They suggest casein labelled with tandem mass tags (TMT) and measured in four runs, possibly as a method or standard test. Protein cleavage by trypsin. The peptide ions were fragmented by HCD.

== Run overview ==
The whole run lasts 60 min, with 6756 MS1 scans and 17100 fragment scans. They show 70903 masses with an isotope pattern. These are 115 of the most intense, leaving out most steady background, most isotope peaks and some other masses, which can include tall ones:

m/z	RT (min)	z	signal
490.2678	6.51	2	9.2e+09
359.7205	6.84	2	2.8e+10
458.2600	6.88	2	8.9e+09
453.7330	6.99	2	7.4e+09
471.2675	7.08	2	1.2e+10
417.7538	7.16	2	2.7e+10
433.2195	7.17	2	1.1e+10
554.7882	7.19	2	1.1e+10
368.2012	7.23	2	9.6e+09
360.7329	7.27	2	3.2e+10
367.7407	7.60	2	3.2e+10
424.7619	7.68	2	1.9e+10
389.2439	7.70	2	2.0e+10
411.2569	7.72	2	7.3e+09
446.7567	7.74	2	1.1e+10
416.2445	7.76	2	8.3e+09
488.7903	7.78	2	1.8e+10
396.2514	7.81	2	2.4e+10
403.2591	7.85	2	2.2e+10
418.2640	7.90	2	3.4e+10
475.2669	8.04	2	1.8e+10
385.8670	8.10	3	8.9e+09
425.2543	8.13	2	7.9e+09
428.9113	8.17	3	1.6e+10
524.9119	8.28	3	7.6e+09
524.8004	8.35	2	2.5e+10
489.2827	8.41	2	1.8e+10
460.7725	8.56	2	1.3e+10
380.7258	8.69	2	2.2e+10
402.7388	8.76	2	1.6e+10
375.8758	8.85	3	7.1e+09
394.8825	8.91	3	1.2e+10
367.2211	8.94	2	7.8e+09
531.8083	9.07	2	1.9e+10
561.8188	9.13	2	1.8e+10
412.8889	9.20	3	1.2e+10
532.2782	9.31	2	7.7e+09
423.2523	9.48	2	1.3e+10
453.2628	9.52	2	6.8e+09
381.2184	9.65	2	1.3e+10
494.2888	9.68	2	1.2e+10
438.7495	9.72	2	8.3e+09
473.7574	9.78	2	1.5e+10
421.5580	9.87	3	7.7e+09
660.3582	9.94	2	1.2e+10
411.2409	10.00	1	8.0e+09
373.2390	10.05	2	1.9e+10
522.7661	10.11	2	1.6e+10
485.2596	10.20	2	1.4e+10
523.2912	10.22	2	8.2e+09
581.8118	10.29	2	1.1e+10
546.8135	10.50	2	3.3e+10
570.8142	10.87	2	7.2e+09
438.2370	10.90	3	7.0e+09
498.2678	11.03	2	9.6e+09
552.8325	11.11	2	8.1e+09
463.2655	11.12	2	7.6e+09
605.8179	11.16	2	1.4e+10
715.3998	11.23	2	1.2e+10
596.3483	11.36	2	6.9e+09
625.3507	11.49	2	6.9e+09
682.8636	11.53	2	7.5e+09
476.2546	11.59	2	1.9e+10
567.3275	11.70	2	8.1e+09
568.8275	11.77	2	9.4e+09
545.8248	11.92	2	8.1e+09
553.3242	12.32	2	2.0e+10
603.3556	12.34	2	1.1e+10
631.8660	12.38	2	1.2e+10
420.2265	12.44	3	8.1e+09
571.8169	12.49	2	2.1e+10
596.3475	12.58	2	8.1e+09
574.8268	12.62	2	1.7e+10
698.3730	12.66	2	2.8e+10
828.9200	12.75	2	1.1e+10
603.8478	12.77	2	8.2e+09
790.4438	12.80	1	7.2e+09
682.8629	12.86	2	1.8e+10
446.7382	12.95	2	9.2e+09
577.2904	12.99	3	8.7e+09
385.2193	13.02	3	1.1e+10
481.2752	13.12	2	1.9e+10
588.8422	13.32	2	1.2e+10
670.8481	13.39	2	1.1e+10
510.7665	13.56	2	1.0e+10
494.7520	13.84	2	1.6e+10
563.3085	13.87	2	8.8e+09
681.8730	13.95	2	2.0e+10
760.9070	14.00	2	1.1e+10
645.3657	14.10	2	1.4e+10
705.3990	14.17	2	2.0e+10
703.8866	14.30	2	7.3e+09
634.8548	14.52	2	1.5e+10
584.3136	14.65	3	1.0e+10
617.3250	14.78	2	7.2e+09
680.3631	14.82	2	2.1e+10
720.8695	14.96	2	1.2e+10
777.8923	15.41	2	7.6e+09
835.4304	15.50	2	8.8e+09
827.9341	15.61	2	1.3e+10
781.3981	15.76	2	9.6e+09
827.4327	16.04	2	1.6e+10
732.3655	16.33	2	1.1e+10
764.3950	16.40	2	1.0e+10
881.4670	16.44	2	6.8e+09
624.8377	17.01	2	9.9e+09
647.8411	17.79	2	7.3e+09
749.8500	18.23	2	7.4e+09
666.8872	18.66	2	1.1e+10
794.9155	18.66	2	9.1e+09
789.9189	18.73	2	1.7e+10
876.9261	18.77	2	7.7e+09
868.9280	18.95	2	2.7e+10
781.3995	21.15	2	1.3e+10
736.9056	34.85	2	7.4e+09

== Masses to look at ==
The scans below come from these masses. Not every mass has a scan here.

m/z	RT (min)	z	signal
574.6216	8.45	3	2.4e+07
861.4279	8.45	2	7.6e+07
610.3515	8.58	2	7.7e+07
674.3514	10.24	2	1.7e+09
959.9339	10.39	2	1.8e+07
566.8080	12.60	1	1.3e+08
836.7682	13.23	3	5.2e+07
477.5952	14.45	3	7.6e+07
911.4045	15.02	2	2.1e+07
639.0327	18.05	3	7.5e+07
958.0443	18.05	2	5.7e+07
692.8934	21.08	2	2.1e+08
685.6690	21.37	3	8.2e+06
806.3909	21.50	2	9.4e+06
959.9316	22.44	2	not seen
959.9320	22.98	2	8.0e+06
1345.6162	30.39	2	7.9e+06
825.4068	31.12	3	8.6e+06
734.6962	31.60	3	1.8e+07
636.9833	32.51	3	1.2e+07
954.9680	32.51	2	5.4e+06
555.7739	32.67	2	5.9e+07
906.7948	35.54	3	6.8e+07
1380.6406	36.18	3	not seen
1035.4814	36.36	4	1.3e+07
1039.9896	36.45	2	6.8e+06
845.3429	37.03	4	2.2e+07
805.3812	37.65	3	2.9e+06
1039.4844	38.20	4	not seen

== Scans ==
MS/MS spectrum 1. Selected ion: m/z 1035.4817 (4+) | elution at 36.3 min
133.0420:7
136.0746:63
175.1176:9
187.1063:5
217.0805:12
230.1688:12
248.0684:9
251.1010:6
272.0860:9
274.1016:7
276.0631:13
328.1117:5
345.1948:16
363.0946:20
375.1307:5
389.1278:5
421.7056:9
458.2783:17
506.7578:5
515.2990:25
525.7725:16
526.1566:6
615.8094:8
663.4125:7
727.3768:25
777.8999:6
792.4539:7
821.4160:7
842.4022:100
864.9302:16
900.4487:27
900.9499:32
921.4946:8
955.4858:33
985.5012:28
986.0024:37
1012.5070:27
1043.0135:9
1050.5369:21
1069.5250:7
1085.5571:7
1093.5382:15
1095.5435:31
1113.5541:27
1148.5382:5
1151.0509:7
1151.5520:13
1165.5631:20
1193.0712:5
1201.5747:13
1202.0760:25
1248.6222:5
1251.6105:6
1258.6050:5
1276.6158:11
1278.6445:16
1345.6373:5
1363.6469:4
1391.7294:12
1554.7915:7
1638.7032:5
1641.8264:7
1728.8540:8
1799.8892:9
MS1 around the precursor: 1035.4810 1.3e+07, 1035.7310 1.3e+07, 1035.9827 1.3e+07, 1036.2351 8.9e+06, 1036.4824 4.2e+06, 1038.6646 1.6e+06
Candidates, best first:
1. [TMT6plex]-DLGPDDLGTYSC[Carbamidomethyl]DVTDTDGIASSYLIDEEEMK[TMT6plex]R | 99%
Ions assigned:
- 842.4022: b6
- 136.0746: Imm-Y
- 986.0024: y15^2 isotope
- 955.4858: b7
- 900.9499: y13^2 isotope
- 1095.5435: b9-H2O
- 985.5012: y15^2
- 1012.5070: b8
- 900.4487: y13^2
- 1113.5541: b9
- 515.2990: b3
- 1202.0760: y19^2 isotope
- 727.3768: b5
- 1050.5369: y6
- 363.0946: internal SC[Carbamidomethyl]D
- 1165.5631: y7
- 458.2783: b2
- 345.1948: b1
- 1278.6445: y8
- 864.9302: y12^2
- 525.7725: y6^2
- 1093.5382: y17^2
- 1201.5747: y19^2
- 276.0631: internal C[Carbamidomethyl]D
- 1151.5520: y18^2 isotope
- 217.0805: internal TD
- 1391.7294: y9
- 230.1688: intact tag
- 1276.6158: b10
- 1799.8892: y13
- 248.0684: internal SC[Carbamidomethyl]
- 1043.0135: y16^2
- 175.1176: y1
- 1728.8540: y12
- 921.4946: y5
- 1151.0509: y18^2
- 1085.5571: a9
- 821.4160: y11^2
- 133.0420: Imm-C(cam)
- 663.4125: y3
- 1641.8264: y11
- 274.1016: internal TDG
- 792.4539: y4
- 1554.7915: y10
- 251.1010: internal YS
- 526.1566: internal YSC[Carbamidomethyl]D
- 777.8999: y10^2
- 389.1278: internal DTDG
- 1258.6050: b10-H2O
- 1193.0712: y19-NH3^2
- 1638.7032: b13
- 328.1117: internal PDD
- 1148.5382: y7-NH3
- 375.1307: internal C[Carbamidomethyl]DV
- 1248.6222: a10
- 1345.6373: b11-H2O
- 1363.6469: b11

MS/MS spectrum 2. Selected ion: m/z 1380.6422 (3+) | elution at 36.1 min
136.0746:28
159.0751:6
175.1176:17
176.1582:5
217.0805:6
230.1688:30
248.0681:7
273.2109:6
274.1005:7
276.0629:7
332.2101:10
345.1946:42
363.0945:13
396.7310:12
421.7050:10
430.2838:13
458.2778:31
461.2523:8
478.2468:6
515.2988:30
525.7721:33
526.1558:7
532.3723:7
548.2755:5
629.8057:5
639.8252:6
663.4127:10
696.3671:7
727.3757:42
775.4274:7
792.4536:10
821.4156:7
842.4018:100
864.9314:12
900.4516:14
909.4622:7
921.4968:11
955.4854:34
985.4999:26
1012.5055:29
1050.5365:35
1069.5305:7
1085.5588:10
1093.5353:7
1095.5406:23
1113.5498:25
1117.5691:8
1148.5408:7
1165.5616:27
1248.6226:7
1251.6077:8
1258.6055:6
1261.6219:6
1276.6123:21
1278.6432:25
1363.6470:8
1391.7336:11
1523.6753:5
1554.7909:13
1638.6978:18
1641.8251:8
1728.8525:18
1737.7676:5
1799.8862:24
Candidates, best first:
1. [TMT6plex]-DLGPDDLGTYSC[Carbamidomethyl]DVTDTDGIASSYLIDEEEMK[TMT6plex]R isolated at M+1 | 99%
Ions assigned:
- 842.4018: b6
- 727.3757: b5
- 345.1946: b1
- 1050.5365: y6
- 955.4854: b7
- 525.7721: y6^2
- 458.2778: b2
- 515.2988: b3
- 230.1688: intact tag
- 1012.5055: b8
- 136.0746: Imm-Y
- 1165.5616: y7
- 985.4999: y15^2
- 1113.5498: b9
- 1278.6432: y8
- 1799.8862: y13
- 1095.5406: b9-H2O
- 1276.6123: b10
- 1728.8525: y12
- 1638.6978: b13
- 175.1176: y1
- 900.4516: y13^2
- 363.0945: internal SC[Carbamidomethyl]D
- 1554.7909: y10
- 430.2838: a2
- 864.9314: y12^2
- 396.7310: y4^2
- 921.4968: y5
- 1391.7336: y9
- 332.2101: y3^2
- 663.4127: y3
- 792.4536: y4
- 1085.5588: a9
- 1363.6470: b11
- 1641.8251: y11
- 461.2523: y5^2
- 526.1558: internal YSC[Carbamidomethyl]D
- 276.0629: internal C[Carbamidomethyl]D
- 248.0681: internal SC[Carbamidomethyl]
- 1148.5408: y7-NH3
- 821.4156: y11^2
- 532.3723: y2
- 1093.5353: y17^2
- 1248.6226: a10
- 775.4274: y4-NH3
- 696.3671: y9^2
- 274.1005: internal TDG
- 1261.6219: y8-NH3
- 1258.6055: b10-H2O
- 217.0805: internal TD
- 159.0751: internal GT
- 639.8252: y8^2
- 1737.7676: b14
- 1523.6753: b12

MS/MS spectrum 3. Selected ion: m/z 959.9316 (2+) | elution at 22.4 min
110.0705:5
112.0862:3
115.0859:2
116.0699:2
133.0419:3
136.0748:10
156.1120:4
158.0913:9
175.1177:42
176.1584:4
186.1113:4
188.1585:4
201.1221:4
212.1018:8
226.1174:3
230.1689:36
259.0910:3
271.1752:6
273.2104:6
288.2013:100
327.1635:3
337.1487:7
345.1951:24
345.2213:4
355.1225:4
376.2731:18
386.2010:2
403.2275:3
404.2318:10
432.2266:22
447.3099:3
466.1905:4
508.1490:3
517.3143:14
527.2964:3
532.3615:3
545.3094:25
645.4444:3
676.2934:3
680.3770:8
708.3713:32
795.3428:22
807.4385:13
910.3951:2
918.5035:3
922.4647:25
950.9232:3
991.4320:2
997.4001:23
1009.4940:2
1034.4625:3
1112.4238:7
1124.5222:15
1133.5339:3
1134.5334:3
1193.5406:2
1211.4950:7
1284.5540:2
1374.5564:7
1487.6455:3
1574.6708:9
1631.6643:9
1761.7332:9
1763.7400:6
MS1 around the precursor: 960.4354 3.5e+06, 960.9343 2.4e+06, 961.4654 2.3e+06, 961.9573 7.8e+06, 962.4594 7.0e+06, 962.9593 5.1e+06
Candidates, best first:
1. [TMT6plex]-DSLYVDSDC[Carbamidomethyl]TMDIR | 99%
Ions assigned:
- 288.2013: y2
- 175.1177: y1
- 230.1689: intact tag
- 708.3713: b4
- 922.4647: b6
- 545.3094: b3
- 345.1951: b1
- 997.4001: y8
- 432.2266: b2
- 795.3428: y6
- 1124.5222: b8
- 517.3143: a3
- 807.4385: b5
- 404.2318: a2
- 136.0748: Imm-Y
- 1574.6708: y13
- 1631.6643: b12
- 158.0913: y1-NH3
- 680.3770: a4
- 1211.4950: y10
- 1112.4238: y9
- 1374.5564: y11
- 271.1752: y2-NH3
- 201.1221: internal SL
- 112.0862: Imm-R-NH3
- 133.0419: Imm-C(cam)
- 403.2275: y3
- 1487.6455: y12
- 508.1490: internal DC[Carbamidomethyl]TM
- 950.9232: precursor-H2O^2
- 527.2964: b3-H2O
- 1009.4940: b7
- 386.2010: y3-NH3
- 1284.5540: b9

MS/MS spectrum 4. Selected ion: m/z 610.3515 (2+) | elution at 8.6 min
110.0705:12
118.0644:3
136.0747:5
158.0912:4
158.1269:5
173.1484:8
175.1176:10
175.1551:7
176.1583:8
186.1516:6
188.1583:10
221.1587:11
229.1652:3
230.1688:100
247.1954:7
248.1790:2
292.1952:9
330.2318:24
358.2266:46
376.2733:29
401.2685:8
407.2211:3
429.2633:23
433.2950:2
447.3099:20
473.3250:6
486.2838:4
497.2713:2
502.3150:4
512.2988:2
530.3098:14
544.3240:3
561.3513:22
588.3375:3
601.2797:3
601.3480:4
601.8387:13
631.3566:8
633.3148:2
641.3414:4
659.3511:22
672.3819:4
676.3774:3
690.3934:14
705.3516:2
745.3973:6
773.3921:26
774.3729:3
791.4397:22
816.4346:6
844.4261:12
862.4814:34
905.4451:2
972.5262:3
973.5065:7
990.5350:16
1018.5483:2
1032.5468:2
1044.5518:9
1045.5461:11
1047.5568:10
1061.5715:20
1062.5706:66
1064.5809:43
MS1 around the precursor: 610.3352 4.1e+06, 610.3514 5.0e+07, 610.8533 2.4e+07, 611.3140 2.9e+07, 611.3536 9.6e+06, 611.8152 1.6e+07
Candidates, best first:
1. [TMT6plex]-QATENAK[TMT6plex] | 99%
Ions assigned:
- 230.1688: intact tag
- 358.2266: b1
- 862.4814: y6
- 376.2733: y1
- 773.3921: b5
- 330.2318: a1
- 429.2633: b2
- 659.3511: b4
- 791.4397: y5
- 561.3513: y3
- 447.3099: y2
- 690.3934: y4
- 530.3098: b3
- 601.8387: precursor-NH3^2
- 844.4261: b6
- 631.3566: a4
- 401.2685: a2
- 745.3973: a5
- 816.4346: a6
- 502.3150: a3
- 641.3414: b4-H2O
- 672.3819: y4-H2O
- 601.3480: precursor-H2O^2
- 544.3240: y3-NH3
- 512.2988: b3-H2O

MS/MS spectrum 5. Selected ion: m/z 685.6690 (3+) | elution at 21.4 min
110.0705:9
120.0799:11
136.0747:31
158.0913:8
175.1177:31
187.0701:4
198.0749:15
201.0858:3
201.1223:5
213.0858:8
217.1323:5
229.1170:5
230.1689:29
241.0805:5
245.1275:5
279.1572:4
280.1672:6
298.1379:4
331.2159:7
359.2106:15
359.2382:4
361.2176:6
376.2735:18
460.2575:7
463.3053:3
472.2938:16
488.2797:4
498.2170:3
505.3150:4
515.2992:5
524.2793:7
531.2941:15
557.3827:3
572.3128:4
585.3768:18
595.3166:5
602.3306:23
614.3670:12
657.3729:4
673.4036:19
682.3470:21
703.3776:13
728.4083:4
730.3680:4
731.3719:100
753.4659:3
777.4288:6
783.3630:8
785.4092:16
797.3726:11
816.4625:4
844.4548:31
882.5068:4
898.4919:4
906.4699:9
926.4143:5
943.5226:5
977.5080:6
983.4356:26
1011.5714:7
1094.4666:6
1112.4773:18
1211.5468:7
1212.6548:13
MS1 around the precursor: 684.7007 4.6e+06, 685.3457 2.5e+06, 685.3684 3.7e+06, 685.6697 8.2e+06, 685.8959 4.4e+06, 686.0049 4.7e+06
Candidates, best first:
1. [TMT6plex]-TEAAEIVEGEDSAYSVR | 99%
Ions assigned:
- 731.3719: b5
- 844.4548: b6
- 136.0747: Imm-Y
- 175.1177: y1
- 230.1689: intact tag
- 983.4356: y9
- 602.3306: b4
- 682.3470: y6
- 1112.4773: y10
- 531.2941: b3
- 703.3776: a5
- 797.3726: y7
- 158.0913: y1-NH3
- 524.2793: y4
- 331.2159: b1
- 1211.5468: y11
- 460.2575: b2
- 1094.4666: y10-H2O
- 361.2176: y3
- 943.5226: b7
- 201.1223: internal VE-CO
- 595.3166: y5
- 926.4143: y8
- 229.1170: internal VE
- 816.4625: a6
- 187.0701: internal EG
- 201.0858: internal EA
Another precursor seems to contribute: [TMT6plex]-ELIPAEEALR, charge 2, m/z 685.39; its peaks: y3 359.2382, b2 472.2938, y4 488.2797, b3 585.3768, b5 753.4659, y7 785.4092, b6 882.5068, y8 898.4919, y9 1011.5714

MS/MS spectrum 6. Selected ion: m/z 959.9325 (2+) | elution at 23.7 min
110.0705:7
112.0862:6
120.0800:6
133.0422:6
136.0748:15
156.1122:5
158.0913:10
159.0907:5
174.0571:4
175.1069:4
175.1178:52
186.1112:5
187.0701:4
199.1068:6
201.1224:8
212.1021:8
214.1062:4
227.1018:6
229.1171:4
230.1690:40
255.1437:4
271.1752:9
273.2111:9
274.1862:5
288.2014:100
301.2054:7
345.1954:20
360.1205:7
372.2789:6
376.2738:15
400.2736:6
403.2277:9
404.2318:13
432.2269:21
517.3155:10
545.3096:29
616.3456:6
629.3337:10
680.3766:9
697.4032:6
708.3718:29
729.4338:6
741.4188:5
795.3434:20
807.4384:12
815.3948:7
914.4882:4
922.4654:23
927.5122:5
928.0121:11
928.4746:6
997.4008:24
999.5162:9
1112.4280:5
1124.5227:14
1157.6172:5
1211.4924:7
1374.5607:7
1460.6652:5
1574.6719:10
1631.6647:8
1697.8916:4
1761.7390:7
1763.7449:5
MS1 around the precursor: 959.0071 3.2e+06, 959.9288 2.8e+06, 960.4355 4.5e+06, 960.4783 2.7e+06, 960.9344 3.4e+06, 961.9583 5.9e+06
The same precursor as scan 3. The peaks in common include that scan's y2, y3, y6, y8, y9, y10, y11 and y13.
Candidates, best first:
1. [TMT6plex]-DSLYVDSDC[Carbamidomethyl]TMDIR | 99%
Ions assigned:
- 288.2014: y2
- 175.1178: y1
- 230.1690: intact tag
- 708.3718: b4
- 545.3096: b3
- 997.4008: y8
- 922.4654: b6
- 432.2269: b2
- 345.1954: b1
- 795.3434: y6
- 136.0748: Imm-Y
- 1124.5227: b8
- 404.2318: a2
- 807.4384: b5
- 517.3155: a3
- 158.0913: y1-NH3
- 1574.6719: y13
- 403.2277: y3
- 271.1752: y2-NH3
- 680.3766: a4
- 1631.6647: b12
- 201.1224: internal SL
- 1211.4924: y10
- 1374.5607: y11
- 133.0422: Imm-C(cam)
- 112.0862: Imm-R-NH3
- 1112.4280: y9
- 229.1171: internal DI

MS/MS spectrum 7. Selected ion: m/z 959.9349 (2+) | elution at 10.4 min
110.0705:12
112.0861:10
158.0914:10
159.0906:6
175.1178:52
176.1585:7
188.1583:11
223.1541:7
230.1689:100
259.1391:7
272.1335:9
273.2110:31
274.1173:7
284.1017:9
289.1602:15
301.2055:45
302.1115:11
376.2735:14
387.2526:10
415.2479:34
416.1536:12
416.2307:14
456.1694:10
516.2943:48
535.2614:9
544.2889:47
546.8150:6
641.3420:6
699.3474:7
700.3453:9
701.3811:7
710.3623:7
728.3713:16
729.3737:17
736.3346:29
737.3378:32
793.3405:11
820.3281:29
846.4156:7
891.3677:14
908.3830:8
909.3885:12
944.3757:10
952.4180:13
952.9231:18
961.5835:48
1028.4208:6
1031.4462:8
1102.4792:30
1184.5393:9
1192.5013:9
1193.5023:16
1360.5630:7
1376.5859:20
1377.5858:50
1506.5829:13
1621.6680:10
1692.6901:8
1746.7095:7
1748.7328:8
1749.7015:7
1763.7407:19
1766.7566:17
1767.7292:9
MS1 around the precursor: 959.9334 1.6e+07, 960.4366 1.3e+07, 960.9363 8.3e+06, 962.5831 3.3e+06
Candidates, best first:
1. [TMT6plex]-ANEPSPGEGDSNC[Carbamidomethyl]VTR | 99%
Ions assigned:
- 230.1689: intact tag
- 175.1178: y1
- 516.2943: a3
- 544.2889: b3
- 301.2055: b1
- 415.2479: b2
- 273.2110: a1
- 736.3346: y6
- 728.3713: b5
- 112.0861: Imm-R-NH3
- 456.1694: internal PGEGD
- 158.0914: y1-NH3
- 387.2526: a2
- 535.2614: y4
- 908.3830: y8
- 259.1391: y2-NH3
- 710.3623: b5-H2O
- 641.3420: b4

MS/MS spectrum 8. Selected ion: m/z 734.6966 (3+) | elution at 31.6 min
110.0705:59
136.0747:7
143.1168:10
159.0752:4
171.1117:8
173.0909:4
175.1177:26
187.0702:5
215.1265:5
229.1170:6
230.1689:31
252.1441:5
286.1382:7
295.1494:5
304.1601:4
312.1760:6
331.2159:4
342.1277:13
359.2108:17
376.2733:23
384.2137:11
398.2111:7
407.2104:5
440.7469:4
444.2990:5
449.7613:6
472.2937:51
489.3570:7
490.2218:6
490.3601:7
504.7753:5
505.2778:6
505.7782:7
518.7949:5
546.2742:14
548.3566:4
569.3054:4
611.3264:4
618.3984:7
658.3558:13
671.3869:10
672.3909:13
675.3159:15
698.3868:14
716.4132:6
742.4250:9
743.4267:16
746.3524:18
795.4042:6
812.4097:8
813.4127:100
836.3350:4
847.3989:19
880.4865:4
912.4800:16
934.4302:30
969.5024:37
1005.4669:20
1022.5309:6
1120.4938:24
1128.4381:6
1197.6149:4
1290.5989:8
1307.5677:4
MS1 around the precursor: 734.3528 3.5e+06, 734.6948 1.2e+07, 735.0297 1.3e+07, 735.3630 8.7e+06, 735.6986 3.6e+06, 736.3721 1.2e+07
Candidates, best first:
1. [TMT6plex]-ELPEDVGLDASTAESFHR | 99%
Ions assigned:
- 813.4127: b5
- 110.0705: Imm-H
- 472.2937: b2
- 969.5024: b7
- 230.1689: intact tag
- 934.4302: y8
- 175.1177: y1
- 1120.4938: y10
- 1005.4669: y9
- 847.3989: y7
- 746.3524: y6
- 359.2108: b1
- 912.4800: b6
- 675.3159: y5
- 698.3868: b4
- 546.2742: y4
- 342.1277: internal PED
- 143.1168: internal GL-CO
- 1290.5989: y12
- 171.1117: internal GL
- 286.1382: internal GLD
- 795.4042: b5-H2O
- 229.1170: internal LD
- 312.1760: y2
- 444.2990: a2
- 187.0702: internal DA
- 295.1494: y2-NH3
- 1197.6149: b9
- 173.0909: internal TA
- 159.0752: internal AS
- 331.2159: a1

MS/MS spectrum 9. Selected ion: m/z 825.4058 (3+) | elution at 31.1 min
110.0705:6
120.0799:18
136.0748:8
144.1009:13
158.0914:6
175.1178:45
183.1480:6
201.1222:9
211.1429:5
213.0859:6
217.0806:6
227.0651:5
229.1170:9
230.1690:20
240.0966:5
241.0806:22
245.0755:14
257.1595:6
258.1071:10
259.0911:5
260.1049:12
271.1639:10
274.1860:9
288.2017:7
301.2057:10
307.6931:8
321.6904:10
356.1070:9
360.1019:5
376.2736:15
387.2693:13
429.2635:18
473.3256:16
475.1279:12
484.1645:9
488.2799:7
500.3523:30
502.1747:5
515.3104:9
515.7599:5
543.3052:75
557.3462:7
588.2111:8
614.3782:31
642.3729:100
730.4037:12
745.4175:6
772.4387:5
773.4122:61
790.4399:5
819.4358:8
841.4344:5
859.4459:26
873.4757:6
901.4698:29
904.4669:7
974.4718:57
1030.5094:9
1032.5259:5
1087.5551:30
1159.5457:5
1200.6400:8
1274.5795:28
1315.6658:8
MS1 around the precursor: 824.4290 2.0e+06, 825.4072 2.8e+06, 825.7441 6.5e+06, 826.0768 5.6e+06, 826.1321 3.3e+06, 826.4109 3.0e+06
Candidates, best first:
1. [TMT6plex]-AQNVMQEEDLIDEDDILVR | 99%
Ions assigned:
- 642.3729: b4
- 543.3052: b3
- 773.4122: b5
- 974.4718: y8
- 175.1178: y1
- 614.3782: a4
- 1087.5551: y9
- 500.3523: y4
- 901.4698: b6
- 1274.5795: b9
- 859.4459: y7
- 241.0806: internal EE-H2O
- 230.1690: intact tag
- 429.2635: b2
- 245.0755: internal ED
- 387.2693: y3
- 475.1279: internal DEDD
- 730.4037: y6
- 260.1049: internal MQ
- 258.1071: internal QE
- 301.2057: b1
- 1030.5094: b7
- 229.1170: internal DL
- 201.1222: internal DL-CO
- 515.3104: a3
- 274.1860: y2
- 1200.6400: y10
- 1315.6658: y11
- 873.4757: a6
- 217.0806: internal ED-CO
- 158.0914: y1-NH3
- 745.4175: a5
- 257.1595: y2-NH3
- 841.4344: y7-H2O
- 240.0966: internal QE-H2O
- 360.1019: internal DED
- 502.1747: internal QEED
- 227.0651: internal ED-H2O
- 259.0911: internal EE
- 1159.5457: b8

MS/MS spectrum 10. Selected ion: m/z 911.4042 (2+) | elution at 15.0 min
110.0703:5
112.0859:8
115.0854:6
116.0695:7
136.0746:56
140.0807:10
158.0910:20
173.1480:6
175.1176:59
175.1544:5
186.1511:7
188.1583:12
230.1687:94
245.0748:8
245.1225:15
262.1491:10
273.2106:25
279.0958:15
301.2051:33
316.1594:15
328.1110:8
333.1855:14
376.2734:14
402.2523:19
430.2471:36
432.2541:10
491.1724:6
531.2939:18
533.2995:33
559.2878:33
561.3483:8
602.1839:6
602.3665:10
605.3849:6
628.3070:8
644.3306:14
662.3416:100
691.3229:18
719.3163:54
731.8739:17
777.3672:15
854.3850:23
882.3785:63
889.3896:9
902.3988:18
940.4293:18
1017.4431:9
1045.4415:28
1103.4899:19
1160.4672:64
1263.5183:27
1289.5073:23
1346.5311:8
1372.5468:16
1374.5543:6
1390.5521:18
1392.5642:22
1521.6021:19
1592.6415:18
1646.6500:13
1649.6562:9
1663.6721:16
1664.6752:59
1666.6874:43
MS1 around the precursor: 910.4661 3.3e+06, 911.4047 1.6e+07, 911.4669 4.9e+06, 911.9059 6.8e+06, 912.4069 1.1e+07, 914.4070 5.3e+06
Candidates, best first:
1. [TMT6plex]-AEEC[Carbamidomethyl]YYDETVASR | 99%
Ions assigned:
- 662.3416: y6
- 230.1687: intact tag
- 1160.4672: b7
- 882.3785: b5
- 175.1176: y1
- 136.0746: Imm-Y
- 719.3163: b4
- 430.2471: b2
- 559.2878: b3
- 301.2051: b1
- 533.2995: y5
- 1045.4415: b6
- 1263.5183: y10
- 273.2106: a1
- 854.3850: a5
- 1289.5073: b8
- 1392.5642: y11
- 158.0910: y1-NH3
- 1521.6021: y12
- 402.2523: a2
- 1103.4899: y9
- 691.3229: a4
- 902.3988: precursor-H2O^2
- 940.4293: y8
- 531.2939: a3
- 1390.5521: b9
- 1372.5468: b9-H2O
- 316.1594: y3-NH3
- 245.1225: y2-NH3
- 777.3672: y7
- 279.0958: internal YD
- 644.3306: y6-H2O
- 333.1855: y3
- 262.1491: y2
- 432.2541: y4
- 1017.4431: a6
- 112.0859: Imm-R-NH3
- 245.0748: internal DE
- 602.1839: internal C[Carbamidomethyl]YYD
- 1374.5543: y11-H2O

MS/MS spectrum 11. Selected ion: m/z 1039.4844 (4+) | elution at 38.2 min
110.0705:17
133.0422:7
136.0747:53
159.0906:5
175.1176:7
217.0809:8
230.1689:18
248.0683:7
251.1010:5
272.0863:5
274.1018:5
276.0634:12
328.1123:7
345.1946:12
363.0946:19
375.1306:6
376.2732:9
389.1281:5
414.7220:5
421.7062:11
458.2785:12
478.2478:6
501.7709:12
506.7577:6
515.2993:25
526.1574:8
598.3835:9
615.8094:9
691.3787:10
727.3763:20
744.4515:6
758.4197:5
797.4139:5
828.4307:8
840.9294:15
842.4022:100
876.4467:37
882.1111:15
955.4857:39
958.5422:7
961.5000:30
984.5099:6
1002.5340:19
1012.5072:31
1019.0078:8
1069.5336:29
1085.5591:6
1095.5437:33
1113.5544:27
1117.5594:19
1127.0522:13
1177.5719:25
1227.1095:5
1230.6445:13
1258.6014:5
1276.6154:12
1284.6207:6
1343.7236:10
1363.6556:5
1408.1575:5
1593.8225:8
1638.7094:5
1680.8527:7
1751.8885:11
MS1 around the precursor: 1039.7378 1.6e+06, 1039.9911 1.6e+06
Against scan 1, the neutral mass is about 16.01 Da heavier. Shared peaks include that scan's b6, b7, b8, b9, b10, b11, b13 and y1.
Candidates, best first:
1. [TMT6plex]-DLGPDDLGTYSC[Carbamidomethyl]DVTDTDGIASSYLIDEEEM[Oxidation]K[TMT6plex]R | 90%
Ions assigned:
- 842.4022: b6
- 136.0747: Imm-Y
- 955.4857: b7
- 1095.5437: b9-H2O
- 1012.5072: b8
- 1113.5544: b9
- 515.2993: b3
- 727.3763: b5
- 1002.5340: y6-CH4SO
- 363.0946: internal SC[Carbamidomethyl]D
- 1117.5594: y7-CH4SO
- 230.1689: intact tag
- 1230.6445: y8-CH4SO
- 276.0634: internal C[Carbamidomethyl]D
- 1276.6154: b10
- 458.2785: b2
- 345.1946: b1
- 1751.8885: y13-CH4SO
- 1343.7236: y9-CH4SO
- 1593.8225: y11-CH4SO
- 217.0809: internal TD
- 526.1574: internal YSC[Carbamidomethyl]D
- 133.0422: Imm-C(cam)
- 248.0683: internal SC[Carbamidomethyl]
- 328.1123: internal PDD
- 1680.8527: y12-CH4SO
- 175.1176: y1
- 1085.5591: a9
- 744.4515: y4-CH4SO
- 984.5099: a8
- 375.1306: internal C[Carbamidomethyl]DV
- 1638.7094: b13
- 274.1018: internal TDG
- 1363.6556: b11
- 389.1281: internal DTDG
- 251.1010: internal YS
- 1258.6014: b10-H2O

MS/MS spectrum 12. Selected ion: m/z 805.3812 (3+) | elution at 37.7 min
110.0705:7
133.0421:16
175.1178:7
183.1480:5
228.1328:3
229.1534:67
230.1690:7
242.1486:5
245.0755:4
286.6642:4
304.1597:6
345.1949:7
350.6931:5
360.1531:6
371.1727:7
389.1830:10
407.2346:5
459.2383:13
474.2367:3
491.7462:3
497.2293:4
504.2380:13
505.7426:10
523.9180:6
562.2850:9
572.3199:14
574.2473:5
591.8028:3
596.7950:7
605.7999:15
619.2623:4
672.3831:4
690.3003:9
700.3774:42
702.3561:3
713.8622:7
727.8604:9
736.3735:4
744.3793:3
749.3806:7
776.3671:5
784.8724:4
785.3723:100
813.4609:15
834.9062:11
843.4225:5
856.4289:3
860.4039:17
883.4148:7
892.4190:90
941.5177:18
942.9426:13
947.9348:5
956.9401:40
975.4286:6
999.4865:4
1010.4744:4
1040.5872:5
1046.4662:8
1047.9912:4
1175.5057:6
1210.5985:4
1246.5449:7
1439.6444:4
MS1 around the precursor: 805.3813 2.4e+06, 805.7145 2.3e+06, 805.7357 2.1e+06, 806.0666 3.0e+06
Candidates, best first:
1. [TMT6plex]-DEGGRHEISPFDVDEIC[Carbamidomethyl]PI | 99%
Ions assigned:
- 785.3723: b12^2
- 892.4190: b14^2
- 229.1534: y2
- 956.9401: b15^2
- 133.0421: Imm-C(cam)
- 605.7999: b9^2
- 834.9062: b13^2
- 389.1830: y3
- 505.7426: b7^2
- 727.8604: b11^2
- 562.2850: b8^2
- 596.7950: b9-H2O^2
- 345.1949: b1
- 883.4148: b14-H2O^2
- 230.1690: intact tag
- 110.0705: Imm-H
- 371.1727: y3-H2O
- 360.1531: internal PFD
- 776.3671: b12-H2O^2
- 574.2473: internal PFDVD
- 947.9348: b15-H2O^2
- 245.0755: internal DE
- 1010.4744: b7
- 497.2293: b7-NH3^2
- 1210.5985: b9
- 474.2367: b2
- 744.3793: b5

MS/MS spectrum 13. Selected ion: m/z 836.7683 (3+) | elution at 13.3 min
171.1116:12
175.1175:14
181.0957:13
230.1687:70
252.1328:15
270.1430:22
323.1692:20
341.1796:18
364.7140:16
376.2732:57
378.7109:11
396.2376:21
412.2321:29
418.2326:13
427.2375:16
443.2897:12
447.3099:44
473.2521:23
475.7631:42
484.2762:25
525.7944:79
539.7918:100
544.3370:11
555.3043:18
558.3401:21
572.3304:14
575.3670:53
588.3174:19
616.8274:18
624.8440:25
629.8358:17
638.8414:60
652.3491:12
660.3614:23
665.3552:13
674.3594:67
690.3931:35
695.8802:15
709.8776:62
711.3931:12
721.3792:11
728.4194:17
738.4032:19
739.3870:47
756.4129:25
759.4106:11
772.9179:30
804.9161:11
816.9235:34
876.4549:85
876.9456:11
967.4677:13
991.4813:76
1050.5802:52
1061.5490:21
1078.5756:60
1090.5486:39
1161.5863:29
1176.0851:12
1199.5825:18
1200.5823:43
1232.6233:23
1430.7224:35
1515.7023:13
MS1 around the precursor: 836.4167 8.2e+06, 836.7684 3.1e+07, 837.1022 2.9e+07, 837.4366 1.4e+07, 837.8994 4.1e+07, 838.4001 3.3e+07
Candidates, best first:
1. [TMT6plex]-GREPSPPQPTAAVDGEDQAK[TMT6plex] | 99%
Ions assigned:
- 539.7918: b8^2
- 876.4549: y6
- 991.4813: y7
- 230.1687: intact tag
- 674.3594: b11^2
- 709.8776: b12^2
- 1078.5756: b8
- 638.8414: b10^2
- 376.2732: y1
- 575.3670: y3
- 1050.5802: a8
- 739.3870: b5-NH3
- 447.3099: y2
- 475.7631: b7^2
- 1090.5486: y8
- 1430.7224: y12
- 690.3931: y4
- 816.9235: b14^2
- 1161.5863: y9
- 756.4129: b5
- 1232.6233: y10
- 270.1430: internal PTA
- 1061.5490: b8-NH3
- 558.3401: y3-NH3
- 323.1692: internal PPQ
- 588.3174: b9^2
- 738.4032: b5-H2O
- 555.3043: b3-NH3
- 341.1796: internal PTAA
- 728.4194: a5
- 629.8358: b10-H2O^2
- 427.2375: b6^2
- 252.1328: internal PTA-H2O
- 572.3304: b3
- 967.4677: b17^2
- 665.3552: b11-H2O^2
- 418.2326: b6-H2O^2
- 443.2897: b2
- 171.1116: internal AV
- 378.7109: b5^2
- 759.4106: b13^2
- 876.9456: y15^2
- 544.3370: a3

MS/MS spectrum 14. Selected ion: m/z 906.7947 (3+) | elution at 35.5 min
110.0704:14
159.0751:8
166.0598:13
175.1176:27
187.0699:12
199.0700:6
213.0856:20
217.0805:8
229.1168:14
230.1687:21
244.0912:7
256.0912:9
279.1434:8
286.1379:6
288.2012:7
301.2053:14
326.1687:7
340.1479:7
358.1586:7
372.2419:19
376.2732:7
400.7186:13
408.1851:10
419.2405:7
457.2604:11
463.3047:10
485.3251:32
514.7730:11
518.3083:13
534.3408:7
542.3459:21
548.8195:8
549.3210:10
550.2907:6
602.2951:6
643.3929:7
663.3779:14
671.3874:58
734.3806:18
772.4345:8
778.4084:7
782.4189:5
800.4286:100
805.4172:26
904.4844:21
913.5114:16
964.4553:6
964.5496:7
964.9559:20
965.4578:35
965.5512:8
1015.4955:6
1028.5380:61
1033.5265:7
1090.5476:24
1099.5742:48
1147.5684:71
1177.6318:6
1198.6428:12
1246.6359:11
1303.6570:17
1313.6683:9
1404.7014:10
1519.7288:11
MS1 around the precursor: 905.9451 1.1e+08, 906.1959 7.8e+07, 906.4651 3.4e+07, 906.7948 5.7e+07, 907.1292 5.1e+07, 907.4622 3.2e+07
Candidates, best first:
1. [TMT6plex]-AALGEELDAVDTGVGGEVASEVMLR isolated at M+1 | 99%
Ions assigned:
- 800.4286: b6
- 1147.5684: y11
- 1028.5380: b8
- 671.3874: b5
- 1099.5742: b9
- 485.3251: b3
- 175.1176: y1
- 805.4172: y7
- 1090.5476: y10
- 542.3459: b4
- 904.4844: y8
- 230.1687: intact tag
- 372.2419: b2
- 734.3806: y6
- 1303.6570: y13
- 913.5114: b7
- 229.1168: internal LD
- 301.2053: b1
- 518.3083: y4
- 1198.6428: b10
- 187.0699: internal GE
- 1246.6359: y12
- 1519.7288: y15
- 1404.7014: y14
- 1313.6683: b11
- 772.4345: a6
- 159.0751: internal TG
- 217.0805: internal DT
- 419.2405: y3
- 358.1586: internal ELD
- 288.2012: y2
- 1033.5265: y9
- 244.0912: internal GGE
- 340.1479: internal ELD-H2O
- 643.3929: a5
- 199.0700: internal DT-H2O
- 286.1379: internal DAV
- 782.4189: b6-H2O

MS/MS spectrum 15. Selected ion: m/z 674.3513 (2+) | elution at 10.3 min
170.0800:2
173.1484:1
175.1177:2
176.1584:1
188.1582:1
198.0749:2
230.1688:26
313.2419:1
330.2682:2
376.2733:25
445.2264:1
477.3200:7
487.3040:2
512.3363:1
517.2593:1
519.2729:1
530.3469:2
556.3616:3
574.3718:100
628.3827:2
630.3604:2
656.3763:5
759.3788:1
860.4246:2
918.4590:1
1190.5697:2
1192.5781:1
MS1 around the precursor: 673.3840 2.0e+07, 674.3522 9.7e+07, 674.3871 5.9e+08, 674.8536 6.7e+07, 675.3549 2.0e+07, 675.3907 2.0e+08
Candidates, best first:
1. [TMT6plex]-AEGGTNTLAER | 90%
Ions assigned:
- 230.1688: intact tag
- 175.1177: y1
- 860.4246: b7
- 759.3788: b6
- 918.4590: y9

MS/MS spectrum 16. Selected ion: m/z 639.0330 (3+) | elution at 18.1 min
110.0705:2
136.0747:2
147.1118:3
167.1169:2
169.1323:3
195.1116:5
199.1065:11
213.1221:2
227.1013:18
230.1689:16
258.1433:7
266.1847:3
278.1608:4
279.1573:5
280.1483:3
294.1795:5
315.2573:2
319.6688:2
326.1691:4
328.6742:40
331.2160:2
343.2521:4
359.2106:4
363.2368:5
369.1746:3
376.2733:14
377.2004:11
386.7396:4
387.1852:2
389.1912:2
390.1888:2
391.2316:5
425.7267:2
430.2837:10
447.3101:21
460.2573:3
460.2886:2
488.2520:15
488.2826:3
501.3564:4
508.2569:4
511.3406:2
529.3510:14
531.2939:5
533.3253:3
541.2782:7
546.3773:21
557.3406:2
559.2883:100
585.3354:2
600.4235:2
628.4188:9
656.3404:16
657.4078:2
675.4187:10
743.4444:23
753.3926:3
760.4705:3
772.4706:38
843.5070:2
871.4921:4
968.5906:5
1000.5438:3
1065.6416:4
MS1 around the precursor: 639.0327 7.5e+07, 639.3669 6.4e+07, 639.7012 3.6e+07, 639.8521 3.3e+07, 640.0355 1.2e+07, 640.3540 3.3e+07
Candidates, best first:
1. [TMT6plex]-EEAPPPPPVPEVAK[TMT6plex] | 99%
Ions assigned:
- 559.2883: b3
- 772.4706: y5
- 447.3101: y2
- 546.3773: y3
- 227.1013: internal PE
- 656.3404: b4
- 230.1689: intact tag
- 488.2520: b2
- 529.3510: y3-NH3
- 376.2733: y1
- 199.1065: internal PE-CO
- 675.4187: y4
- 430.2837: y2-NH3
- 541.2782: b3-H2O
- 531.2939: a3
- 195.1116: internal PP
- 391.2316: internal PPPV
- 294.1795: internal PPV
- 968.5906: y7
- 359.2106: b1
- 386.7396: y5^2
- 1065.6416: y8
- 326.1691: internal VPE
- 460.2573: a2
- 488.2826: internal PPPPV
- 533.3253: y8^2
- 753.3926: b5
- 585.3354: internal PPPPPV
- 331.2160: a1
- 167.1169: internal PP-CO
- 657.4078: y4-H2O

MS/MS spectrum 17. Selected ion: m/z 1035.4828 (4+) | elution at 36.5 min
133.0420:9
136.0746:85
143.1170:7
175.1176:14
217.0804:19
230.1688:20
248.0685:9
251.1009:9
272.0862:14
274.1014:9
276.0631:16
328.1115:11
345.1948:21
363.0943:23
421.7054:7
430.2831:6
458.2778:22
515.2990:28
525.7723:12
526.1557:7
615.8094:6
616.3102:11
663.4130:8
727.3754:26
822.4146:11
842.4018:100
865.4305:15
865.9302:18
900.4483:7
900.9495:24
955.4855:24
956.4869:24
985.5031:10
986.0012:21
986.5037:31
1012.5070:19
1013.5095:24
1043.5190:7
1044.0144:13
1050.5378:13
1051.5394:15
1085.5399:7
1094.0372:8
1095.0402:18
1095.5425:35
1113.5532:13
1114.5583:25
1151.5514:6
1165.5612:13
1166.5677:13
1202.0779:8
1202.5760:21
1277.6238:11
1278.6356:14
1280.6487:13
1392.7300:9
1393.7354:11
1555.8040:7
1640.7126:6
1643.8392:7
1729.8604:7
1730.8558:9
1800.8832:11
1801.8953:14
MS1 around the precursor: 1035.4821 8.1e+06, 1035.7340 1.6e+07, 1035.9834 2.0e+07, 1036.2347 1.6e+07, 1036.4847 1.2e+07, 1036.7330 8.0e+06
Same precursor as scan 1 and at about the same time. Shared peaks include scan 1's y1, y3, y6, y6^2, y7, y8, y13^2 and y15^2.
Candidates, best first:
1. [TMT6plex]-DLGPDDLGTYSC[Carbamidomethyl]DVTDTDGIASSYLIDEEEMK[TMT6plex]R | 90%
Ions assigned:
- 842.4018: b6
- 136.0746: Imm-Y
- 1095.5425: b9-H2O
- 986.5037: y15^2 2nd isotope
- 515.2990: b3
- 727.3754: b5
- 956.4869: b7 isotope
- 955.4855: b7
- 1013.5095: b8 isotope
- 363.0943: internal SC[Carbamidomethyl]D
- 458.2778: b2
- 986.0012: y15^2 isotope
- 345.1948: b1
- 230.1688: intact tag
- 1012.5070: b8
- 217.0804: internal TD
- 276.0631: internal C[Carbamidomethyl]D
- 1051.5394: y6 isotope
- 175.1176: y1
- 1278.6356: y8
- 1165.5612: y7
- 1166.5677: y7 isotope
- 1050.5378: y6
- 1113.5532: b9
- 525.7723: y6^2
- 328.1115: internal PDD
- 985.5031: y15^2
- 133.0420: Imm-C(cam)
- 248.0685: internal SC[Carbamidomethyl]
- 251.1009: internal YS
- 274.1014: internal TDG
- 663.4130: y3
- 900.4483: y13^2
- 526.1557: internal YSC[Carbamidomethyl]D
- 430.2831: a2

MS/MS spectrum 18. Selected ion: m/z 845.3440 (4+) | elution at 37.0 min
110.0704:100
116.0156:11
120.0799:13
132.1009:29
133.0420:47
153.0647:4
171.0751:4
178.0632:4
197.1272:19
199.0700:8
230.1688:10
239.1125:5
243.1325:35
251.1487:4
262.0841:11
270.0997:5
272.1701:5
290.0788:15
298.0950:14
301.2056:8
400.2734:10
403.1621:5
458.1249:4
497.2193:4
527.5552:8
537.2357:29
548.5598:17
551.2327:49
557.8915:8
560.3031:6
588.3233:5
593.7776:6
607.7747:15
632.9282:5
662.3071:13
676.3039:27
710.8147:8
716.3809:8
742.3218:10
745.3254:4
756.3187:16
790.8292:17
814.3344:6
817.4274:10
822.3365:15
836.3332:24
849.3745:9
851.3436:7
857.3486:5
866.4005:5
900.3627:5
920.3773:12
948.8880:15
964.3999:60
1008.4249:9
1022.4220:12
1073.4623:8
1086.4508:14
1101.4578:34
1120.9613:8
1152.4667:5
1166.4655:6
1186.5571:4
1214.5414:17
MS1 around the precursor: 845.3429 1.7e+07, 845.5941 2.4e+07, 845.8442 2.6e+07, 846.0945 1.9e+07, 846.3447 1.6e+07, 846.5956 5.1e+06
Candidates, best first:
1. [TMT6plex]-AVC[Carbamidomethyl]C[Carbamidomethyl]EDHIHC[Carbamidomethyl]C[Carbamidomethyl]PAGFQC[Carbamidomethyl]HTETGTC[Carbamidomethyl]EL | 99%
Ions assigned:
- 110.0704: Imm-H
- 964.3999: b6
- 551.2327: b7^2
- 133.0420: Imm-C(cam)
- 243.1325: y2-H2O
- 1101.4578: b7
- 132.1009: y1
- 676.3039: b9^2
- 836.3332: b11^2
- 1214.5414: b8
- 756.3187: b10^2
- 948.8880: b14^2
- 607.7747: b8^2
- 290.0788: internal C[Carbamidomethyl]E
- 1086.4508: b16^2
- 298.0950: internal HC[Carbamidomethyl]
- 120.0799: Imm-F
- 920.3773: b13^2
- 1022.4220: b15^2
- 262.0841: internal TC[Carbamidomethyl]
- 230.1688: intact tag
- 400.2734: b2
- 849.3745: b5
- 557.8915: b11^3
- 1073.4623: a7
- 301.2056: b1
- 560.3031: b3
- 1166.4655: b17^2
- 900.3627: b20^3
- 632.9282: b14^3
- 239.1125: internal HT
- 270.0997: internal HC[Carbamidomethyl]-CO
- 403.1621: y3-H2O
- 857.3486: b19^3
- 251.1487: internal HI
- 458.1249: internal HC[Carbamidomethyl]C[Carbamidomethyl]

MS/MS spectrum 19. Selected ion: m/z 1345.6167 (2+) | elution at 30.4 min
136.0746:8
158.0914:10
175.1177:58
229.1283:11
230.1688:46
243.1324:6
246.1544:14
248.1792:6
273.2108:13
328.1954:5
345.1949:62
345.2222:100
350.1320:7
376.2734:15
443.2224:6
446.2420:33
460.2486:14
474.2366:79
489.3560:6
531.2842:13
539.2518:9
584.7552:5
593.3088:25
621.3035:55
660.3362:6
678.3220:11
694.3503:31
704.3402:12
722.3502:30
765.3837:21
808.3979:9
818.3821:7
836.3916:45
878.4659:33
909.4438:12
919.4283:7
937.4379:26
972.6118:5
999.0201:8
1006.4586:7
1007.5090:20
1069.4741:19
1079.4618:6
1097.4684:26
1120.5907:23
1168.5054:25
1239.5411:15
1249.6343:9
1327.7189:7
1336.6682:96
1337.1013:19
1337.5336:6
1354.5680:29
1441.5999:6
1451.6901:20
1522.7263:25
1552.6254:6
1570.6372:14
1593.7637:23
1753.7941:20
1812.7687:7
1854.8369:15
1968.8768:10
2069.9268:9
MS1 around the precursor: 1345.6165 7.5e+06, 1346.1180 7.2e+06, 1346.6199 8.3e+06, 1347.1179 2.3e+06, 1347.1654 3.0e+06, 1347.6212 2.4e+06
Candidates, best first:
1. [TMT6plex]-DEFTNTC[Carbamidomethyl]AADSEIELAYADVAR | 99%
Ions assigned:
- 345.2222: y3
- 1336.6682: y12
- 474.2366: b2
- 345.1949: b1
- 175.1177: y1
- 621.3035: b3
- 230.1688: intact tag
- 836.3916: b5
- 878.4659: y8
- 446.2420: a2
- 694.3503: y6
- 722.3502: b4
- 1354.5680: b10
- 1097.4684: b7
- 937.4379: b6
- 593.3088: a3
- 1522.7263: y14
- 1168.5054: b8
- 1120.5907: y10
- 1593.7637: y15
- 765.3837: y7
- 1007.5090: y9
- 1451.6901: y13
- 1753.7941: y16
- 1337.1013: precursor-NH3^2
- 1069.4741: a7
- 1239.5411: b9
- 1854.8369: y17
- 1570.6372: b12
- 460.2486: y4
- 246.1544: y2
- 531.2842: y5
- 704.3402: b4-H2O
- 909.4438: a6
- 229.1283: y2-NH3
- 1968.8768: y18
- 158.0914: y1-NH3
- 2069.9268: y19
- 1249.6343: y11
- 808.3979: a5
- 136.0746: Imm-Y
- 350.1320: internal YAD
- 1812.7687: b14
- 919.4283: b6-H2O
- 818.3821: b5-H2O
- 1441.5999: b11
- 243.1324: internal EI
- 443.2224: y4-NH3
- 1337.5336: b10-NH3
- 1552.6254: b12-H2O
- 1079.4618: b7-H2O
- 328.1954: y3-NH3

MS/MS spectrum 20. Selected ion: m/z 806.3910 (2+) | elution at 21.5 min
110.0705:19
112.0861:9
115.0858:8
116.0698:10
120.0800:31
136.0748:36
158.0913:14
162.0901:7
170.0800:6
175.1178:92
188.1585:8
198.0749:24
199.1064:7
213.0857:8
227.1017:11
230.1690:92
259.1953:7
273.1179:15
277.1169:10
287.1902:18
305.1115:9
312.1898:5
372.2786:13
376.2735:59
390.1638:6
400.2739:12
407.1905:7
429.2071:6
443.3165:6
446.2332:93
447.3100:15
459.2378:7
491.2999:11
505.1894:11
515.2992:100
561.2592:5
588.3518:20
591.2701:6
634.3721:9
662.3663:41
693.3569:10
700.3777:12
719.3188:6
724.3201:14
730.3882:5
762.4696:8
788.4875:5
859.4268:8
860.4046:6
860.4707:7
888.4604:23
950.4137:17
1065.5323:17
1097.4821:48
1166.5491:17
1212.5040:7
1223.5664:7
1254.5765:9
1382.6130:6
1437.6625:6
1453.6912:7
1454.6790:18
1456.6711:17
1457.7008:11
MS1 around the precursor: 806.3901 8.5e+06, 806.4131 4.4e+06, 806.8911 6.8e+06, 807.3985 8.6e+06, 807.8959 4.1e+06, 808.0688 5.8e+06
Candidates, best first:
1. [TMT6plex]-GLDFPEYDGVDR | 99%
Ions assigned:
- 515.2992: b3
- 446.2332: y4
- 175.1178: y1
- 230.1690: intact tag
- 1097.4821: y9
- 662.3663: b4
- 136.0748: Imm-Y
- 120.0800: Imm-F
- 888.4604: b6
- 287.1902: b1
- 950.4137: y8
- 1166.5491: b8
- 273.1179: y2-NH3
- 158.0913: y1-NH3
- 724.3201: y6
- 372.2786: a2
- 400.2739: b2
- 227.1017: internal PE
- 505.1894: internal PEYD
- 634.3721: a4
- 112.0861: Imm-R-NH3
- 1212.5040: y10
- 1223.5664: b9
- 860.4707: a6
- 199.1064: internal PE-CO
- 259.1953: a1
- 1437.6625: b11
- 390.1638: internal PEY
- 429.2071: y4-NH3
- 561.2592: y5

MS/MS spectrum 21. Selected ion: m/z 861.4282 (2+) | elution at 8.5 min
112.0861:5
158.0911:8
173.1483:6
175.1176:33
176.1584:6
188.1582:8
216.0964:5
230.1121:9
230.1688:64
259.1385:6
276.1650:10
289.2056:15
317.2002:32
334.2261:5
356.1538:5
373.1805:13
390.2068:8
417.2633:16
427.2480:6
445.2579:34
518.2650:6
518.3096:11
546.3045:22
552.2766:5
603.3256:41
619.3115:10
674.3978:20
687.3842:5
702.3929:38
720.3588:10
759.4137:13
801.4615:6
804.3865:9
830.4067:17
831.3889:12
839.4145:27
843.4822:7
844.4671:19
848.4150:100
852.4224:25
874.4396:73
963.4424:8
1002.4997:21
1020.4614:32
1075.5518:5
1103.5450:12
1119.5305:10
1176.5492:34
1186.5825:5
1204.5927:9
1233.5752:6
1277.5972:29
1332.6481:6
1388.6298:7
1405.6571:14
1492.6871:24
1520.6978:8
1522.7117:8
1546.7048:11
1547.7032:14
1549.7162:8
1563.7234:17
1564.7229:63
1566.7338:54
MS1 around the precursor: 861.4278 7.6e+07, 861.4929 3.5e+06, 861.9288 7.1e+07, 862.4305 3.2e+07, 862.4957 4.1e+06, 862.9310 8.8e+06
Candidates, best first:
1. [TMT6plex]-SQTGVGDQTTQNTR | 99%
Ions assigned:
- 848.4150: y7
- 874.4396: b7
- 230.1688: intact tag
- 603.3256: b4
- 702.3929: b5
- 445.2579: b2
- 1176.5492: y11
- 175.1176: y1
- 317.2002: b1
- 1020.4614: y9
- 1277.5972: y12
- 852.4224: precursor-H2O^2
- 546.3045: b3
- 1002.4997: b8
- 674.3978: a5
- 830.4067: y7-H2O
- 417.2633: a2
- 289.2056: a1
- 1405.6571: y13
- 373.1805: y3-NH3
- 759.4137: b6
- 1103.5450: b9
- 831.3889: y7-NH3
- 518.3096: a3
- 1119.5305: y10
- 619.3115: y5
- 276.1650: y2
- 720.3588: y6
- 1204.5927: b10
- 230.1121: internal QT
- 963.4424: y8
- 158.0911: y1-NH3
- 390.2068: y3
- 1388.6298: y13-NH3
- 1332.6481: b11
- 259.1385: y2-NH3
- 518.2650: y4
- 427.2480: b2-H2O
- 1186.5825: b10-H2O
- 112.0861: Imm-R-NH3
- 1075.5518: a9
- 216.0964: internal NT

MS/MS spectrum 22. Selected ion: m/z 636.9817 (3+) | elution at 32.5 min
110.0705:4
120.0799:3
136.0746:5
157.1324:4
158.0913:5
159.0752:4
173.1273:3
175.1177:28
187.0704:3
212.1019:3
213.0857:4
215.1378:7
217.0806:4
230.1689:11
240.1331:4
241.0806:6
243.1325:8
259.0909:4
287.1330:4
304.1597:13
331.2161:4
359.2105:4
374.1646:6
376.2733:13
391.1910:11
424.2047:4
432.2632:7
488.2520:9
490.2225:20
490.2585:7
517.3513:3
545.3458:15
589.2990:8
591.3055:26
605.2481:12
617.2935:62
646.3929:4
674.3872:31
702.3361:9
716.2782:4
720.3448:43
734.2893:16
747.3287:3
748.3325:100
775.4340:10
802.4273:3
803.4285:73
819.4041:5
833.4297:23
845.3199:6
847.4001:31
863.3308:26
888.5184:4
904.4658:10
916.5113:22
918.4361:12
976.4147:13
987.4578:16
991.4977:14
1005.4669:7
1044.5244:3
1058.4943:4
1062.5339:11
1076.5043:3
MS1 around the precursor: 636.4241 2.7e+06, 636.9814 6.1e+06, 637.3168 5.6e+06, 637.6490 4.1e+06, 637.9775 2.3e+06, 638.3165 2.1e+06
Candidates, best first:
1. [TMT6plex]-EEEMVASALETVSER | 99%
Ions assigned:
- 748.3325: b4
- 617.2935: b3
- 720.3448: y6
- 847.4001: b5
- 175.1177: y1
- 591.3055: y5
- 833.4297: y7
- 987.4578: b7-H2O
- 991.4977: y9
- 304.1597: y2
- 918.4361: b6
- 1062.5339: y10
- 230.1689: intact tag
- 391.1910: y3
- 904.4658: y8
- 702.3361: y6-H2O
- 488.2520: b2
- 589.2990: a3
- 243.1325: internal LE
- 490.2585: y4
- 1005.4669: b7
- 215.1378: internal LE-CO
- 241.0806: internal EE-H2O
- 374.1646: y3-NH3
- 158.0913: y1-NH3
- 819.4041: a5
- 1058.4943: b8-H2O
- 359.2105: b1
- 287.1330: y2-NH3
- 217.0806: internal SE
- 159.0752: internal AS
- 259.0909: internal EE
- 331.2161: a1
- 1076.5043: b8
- 1044.5244: y10-H2O

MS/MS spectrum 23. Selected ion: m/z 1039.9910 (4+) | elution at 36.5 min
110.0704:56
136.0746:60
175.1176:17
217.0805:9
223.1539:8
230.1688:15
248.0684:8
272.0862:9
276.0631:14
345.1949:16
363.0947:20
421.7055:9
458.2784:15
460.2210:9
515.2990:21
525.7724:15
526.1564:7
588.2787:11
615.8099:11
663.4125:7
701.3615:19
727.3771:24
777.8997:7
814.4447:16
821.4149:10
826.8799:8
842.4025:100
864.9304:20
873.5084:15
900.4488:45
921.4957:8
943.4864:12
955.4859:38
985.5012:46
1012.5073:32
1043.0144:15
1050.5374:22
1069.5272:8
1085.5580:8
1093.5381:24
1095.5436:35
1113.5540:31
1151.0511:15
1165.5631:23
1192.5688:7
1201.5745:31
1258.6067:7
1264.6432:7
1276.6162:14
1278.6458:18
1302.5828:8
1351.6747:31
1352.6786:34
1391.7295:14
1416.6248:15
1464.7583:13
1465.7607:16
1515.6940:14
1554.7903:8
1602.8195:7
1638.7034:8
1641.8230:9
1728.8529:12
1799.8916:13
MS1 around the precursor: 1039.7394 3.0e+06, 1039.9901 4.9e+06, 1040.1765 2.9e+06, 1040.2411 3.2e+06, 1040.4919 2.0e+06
Candidates, best first:
1. [TMT6plex]-DLGP[Oxidation]DDLGTYSC[Carbamidomethyl]DVTDTDGIASSYLIDEEEMK[TMT6plex]R isolated at M+2 | 90%
Ions assigned:
- 136.0746: Imm-Y
- 985.5012: y15^2
- 900.4488: y13^2
- 1201.5745: y19^2
- 1093.5381: y17^2
- 1165.5631: y7
- 1050.5374: y6
- 515.2990: b3
- 864.9304: y12^2
- 363.0947: internal SC[Carbamidomethyl]D
- 1278.6458: y8
- 175.1176: y1
- 345.1949: b1
- 1043.0144: y16^2
- 1151.0511: y18^2
- 525.7724: y6^2
- 230.1688: intact tag
- 458.2784: b2
- 276.0631: internal C[Carbamidomethyl]D
- 1391.7295: y9
- 1799.8916: y13
- 1728.8529: y12
- 821.4149: y11^2
- 1641.8230: y11
- 217.0805: internal TD
- 1554.7903: y10
- 248.0684: internal SC[Carbamidomethyl]
- 921.4957: y5
- 526.1564: internal YSC[Carbamidomethyl]D
- 1192.5688: y19-H2O^2
- 777.8997: y10^2
- 663.4125: y3

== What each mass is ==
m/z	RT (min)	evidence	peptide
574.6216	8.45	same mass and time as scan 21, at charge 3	[TMT6plex]-SQTGVGDQTTQNTR
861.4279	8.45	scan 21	[TMT6plex]-SQTGVGDQTTQNTR
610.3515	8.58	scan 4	[TMT6plex]-QATENAK[TMT6plex]
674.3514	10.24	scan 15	[TMT6plex]-AEGGTNTLAER
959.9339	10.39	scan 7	[TMT6plex]-ANEPSPGEGDSNC[Carbamidomethyl]VTR
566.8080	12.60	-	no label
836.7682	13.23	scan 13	[TMT6plex]-GREPSPPQPTAAVDGEDQAK[TMT6plex]
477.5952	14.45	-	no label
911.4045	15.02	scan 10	[TMT6plex]-AEEC[Carbamidomethyl]YYDETVASR
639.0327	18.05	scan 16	[TMT6plex]-EEAPPPPPVPEVAK[TMT6plex]
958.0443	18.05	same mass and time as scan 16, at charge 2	[TMT6plex]-EEAPPPPPVPEVAK[TMT6plex]
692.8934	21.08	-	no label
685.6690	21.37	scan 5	[TMT6plex]-TEAAEIVEGEDSAYSVR
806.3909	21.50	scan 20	[TMT6plex]-GLDFPEYDGVDR
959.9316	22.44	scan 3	[TMT6plex]-DSLYVDSDC[Carbamidomethyl]TMDIR
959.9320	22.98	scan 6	[TMT6plex]-DSLYVDSDC[Carbamidomethyl]TMDIR
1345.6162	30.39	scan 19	[TMT6plex]-DEFTNTC[Carbamidomethyl]AADSEIELAYADVAR
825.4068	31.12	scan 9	[TMT6plex]-AQNVMQEEDLIDEDDILVR
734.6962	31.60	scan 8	[TMT6plex]-ELPEDVGLDASTAESFHR
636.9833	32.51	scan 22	[TMT6plex]-EEEMVASALETVSER
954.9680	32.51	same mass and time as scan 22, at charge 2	[TMT6plex]-EEEMVASALETVSER
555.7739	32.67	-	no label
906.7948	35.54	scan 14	[TMT6plex]-AALGEELDAVDTGVGGEVASEVMLR isolated at M+1
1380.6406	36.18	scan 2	[TMT6plex]-DLGPDDLGTYSC[Carbamidomethyl]DVTDTDGIASSYLIDEEEMK[TMT6plex]R isolated at M+1
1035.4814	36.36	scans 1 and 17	[TMT6plex]-DLGPDDLGTYSC[Carbamidomethyl]DVTDTDGIASSYLIDEEEMK[TMT6plex]R
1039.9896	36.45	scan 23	[TMT6plex]-DLGP[Oxidation]DDLGTYSC[Carbamidomethyl]DVTDTDGIASSYLIDEEEMK[TMT6plex]R isolated at M+2
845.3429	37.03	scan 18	[TMT6plex]-AVC[Carbamidomethyl]C[Carbamidomethyl]EDHIHC[Carbamidomethyl]C[Carbamidomethyl]PAGFQC[Carbamidomethyl]HTETGTC[Carbamidomethyl]EL
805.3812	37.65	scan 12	[TMT6plex]-DEGGRHEISPFDVDEIC[Carbamidomethyl]PI
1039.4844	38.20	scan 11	[TMT6plex]-DLGPDDLGTYSC[Carbamidomethyl]DVTDTDGIASSYLIDEEEM[Oxidation]K[TMT6plex]R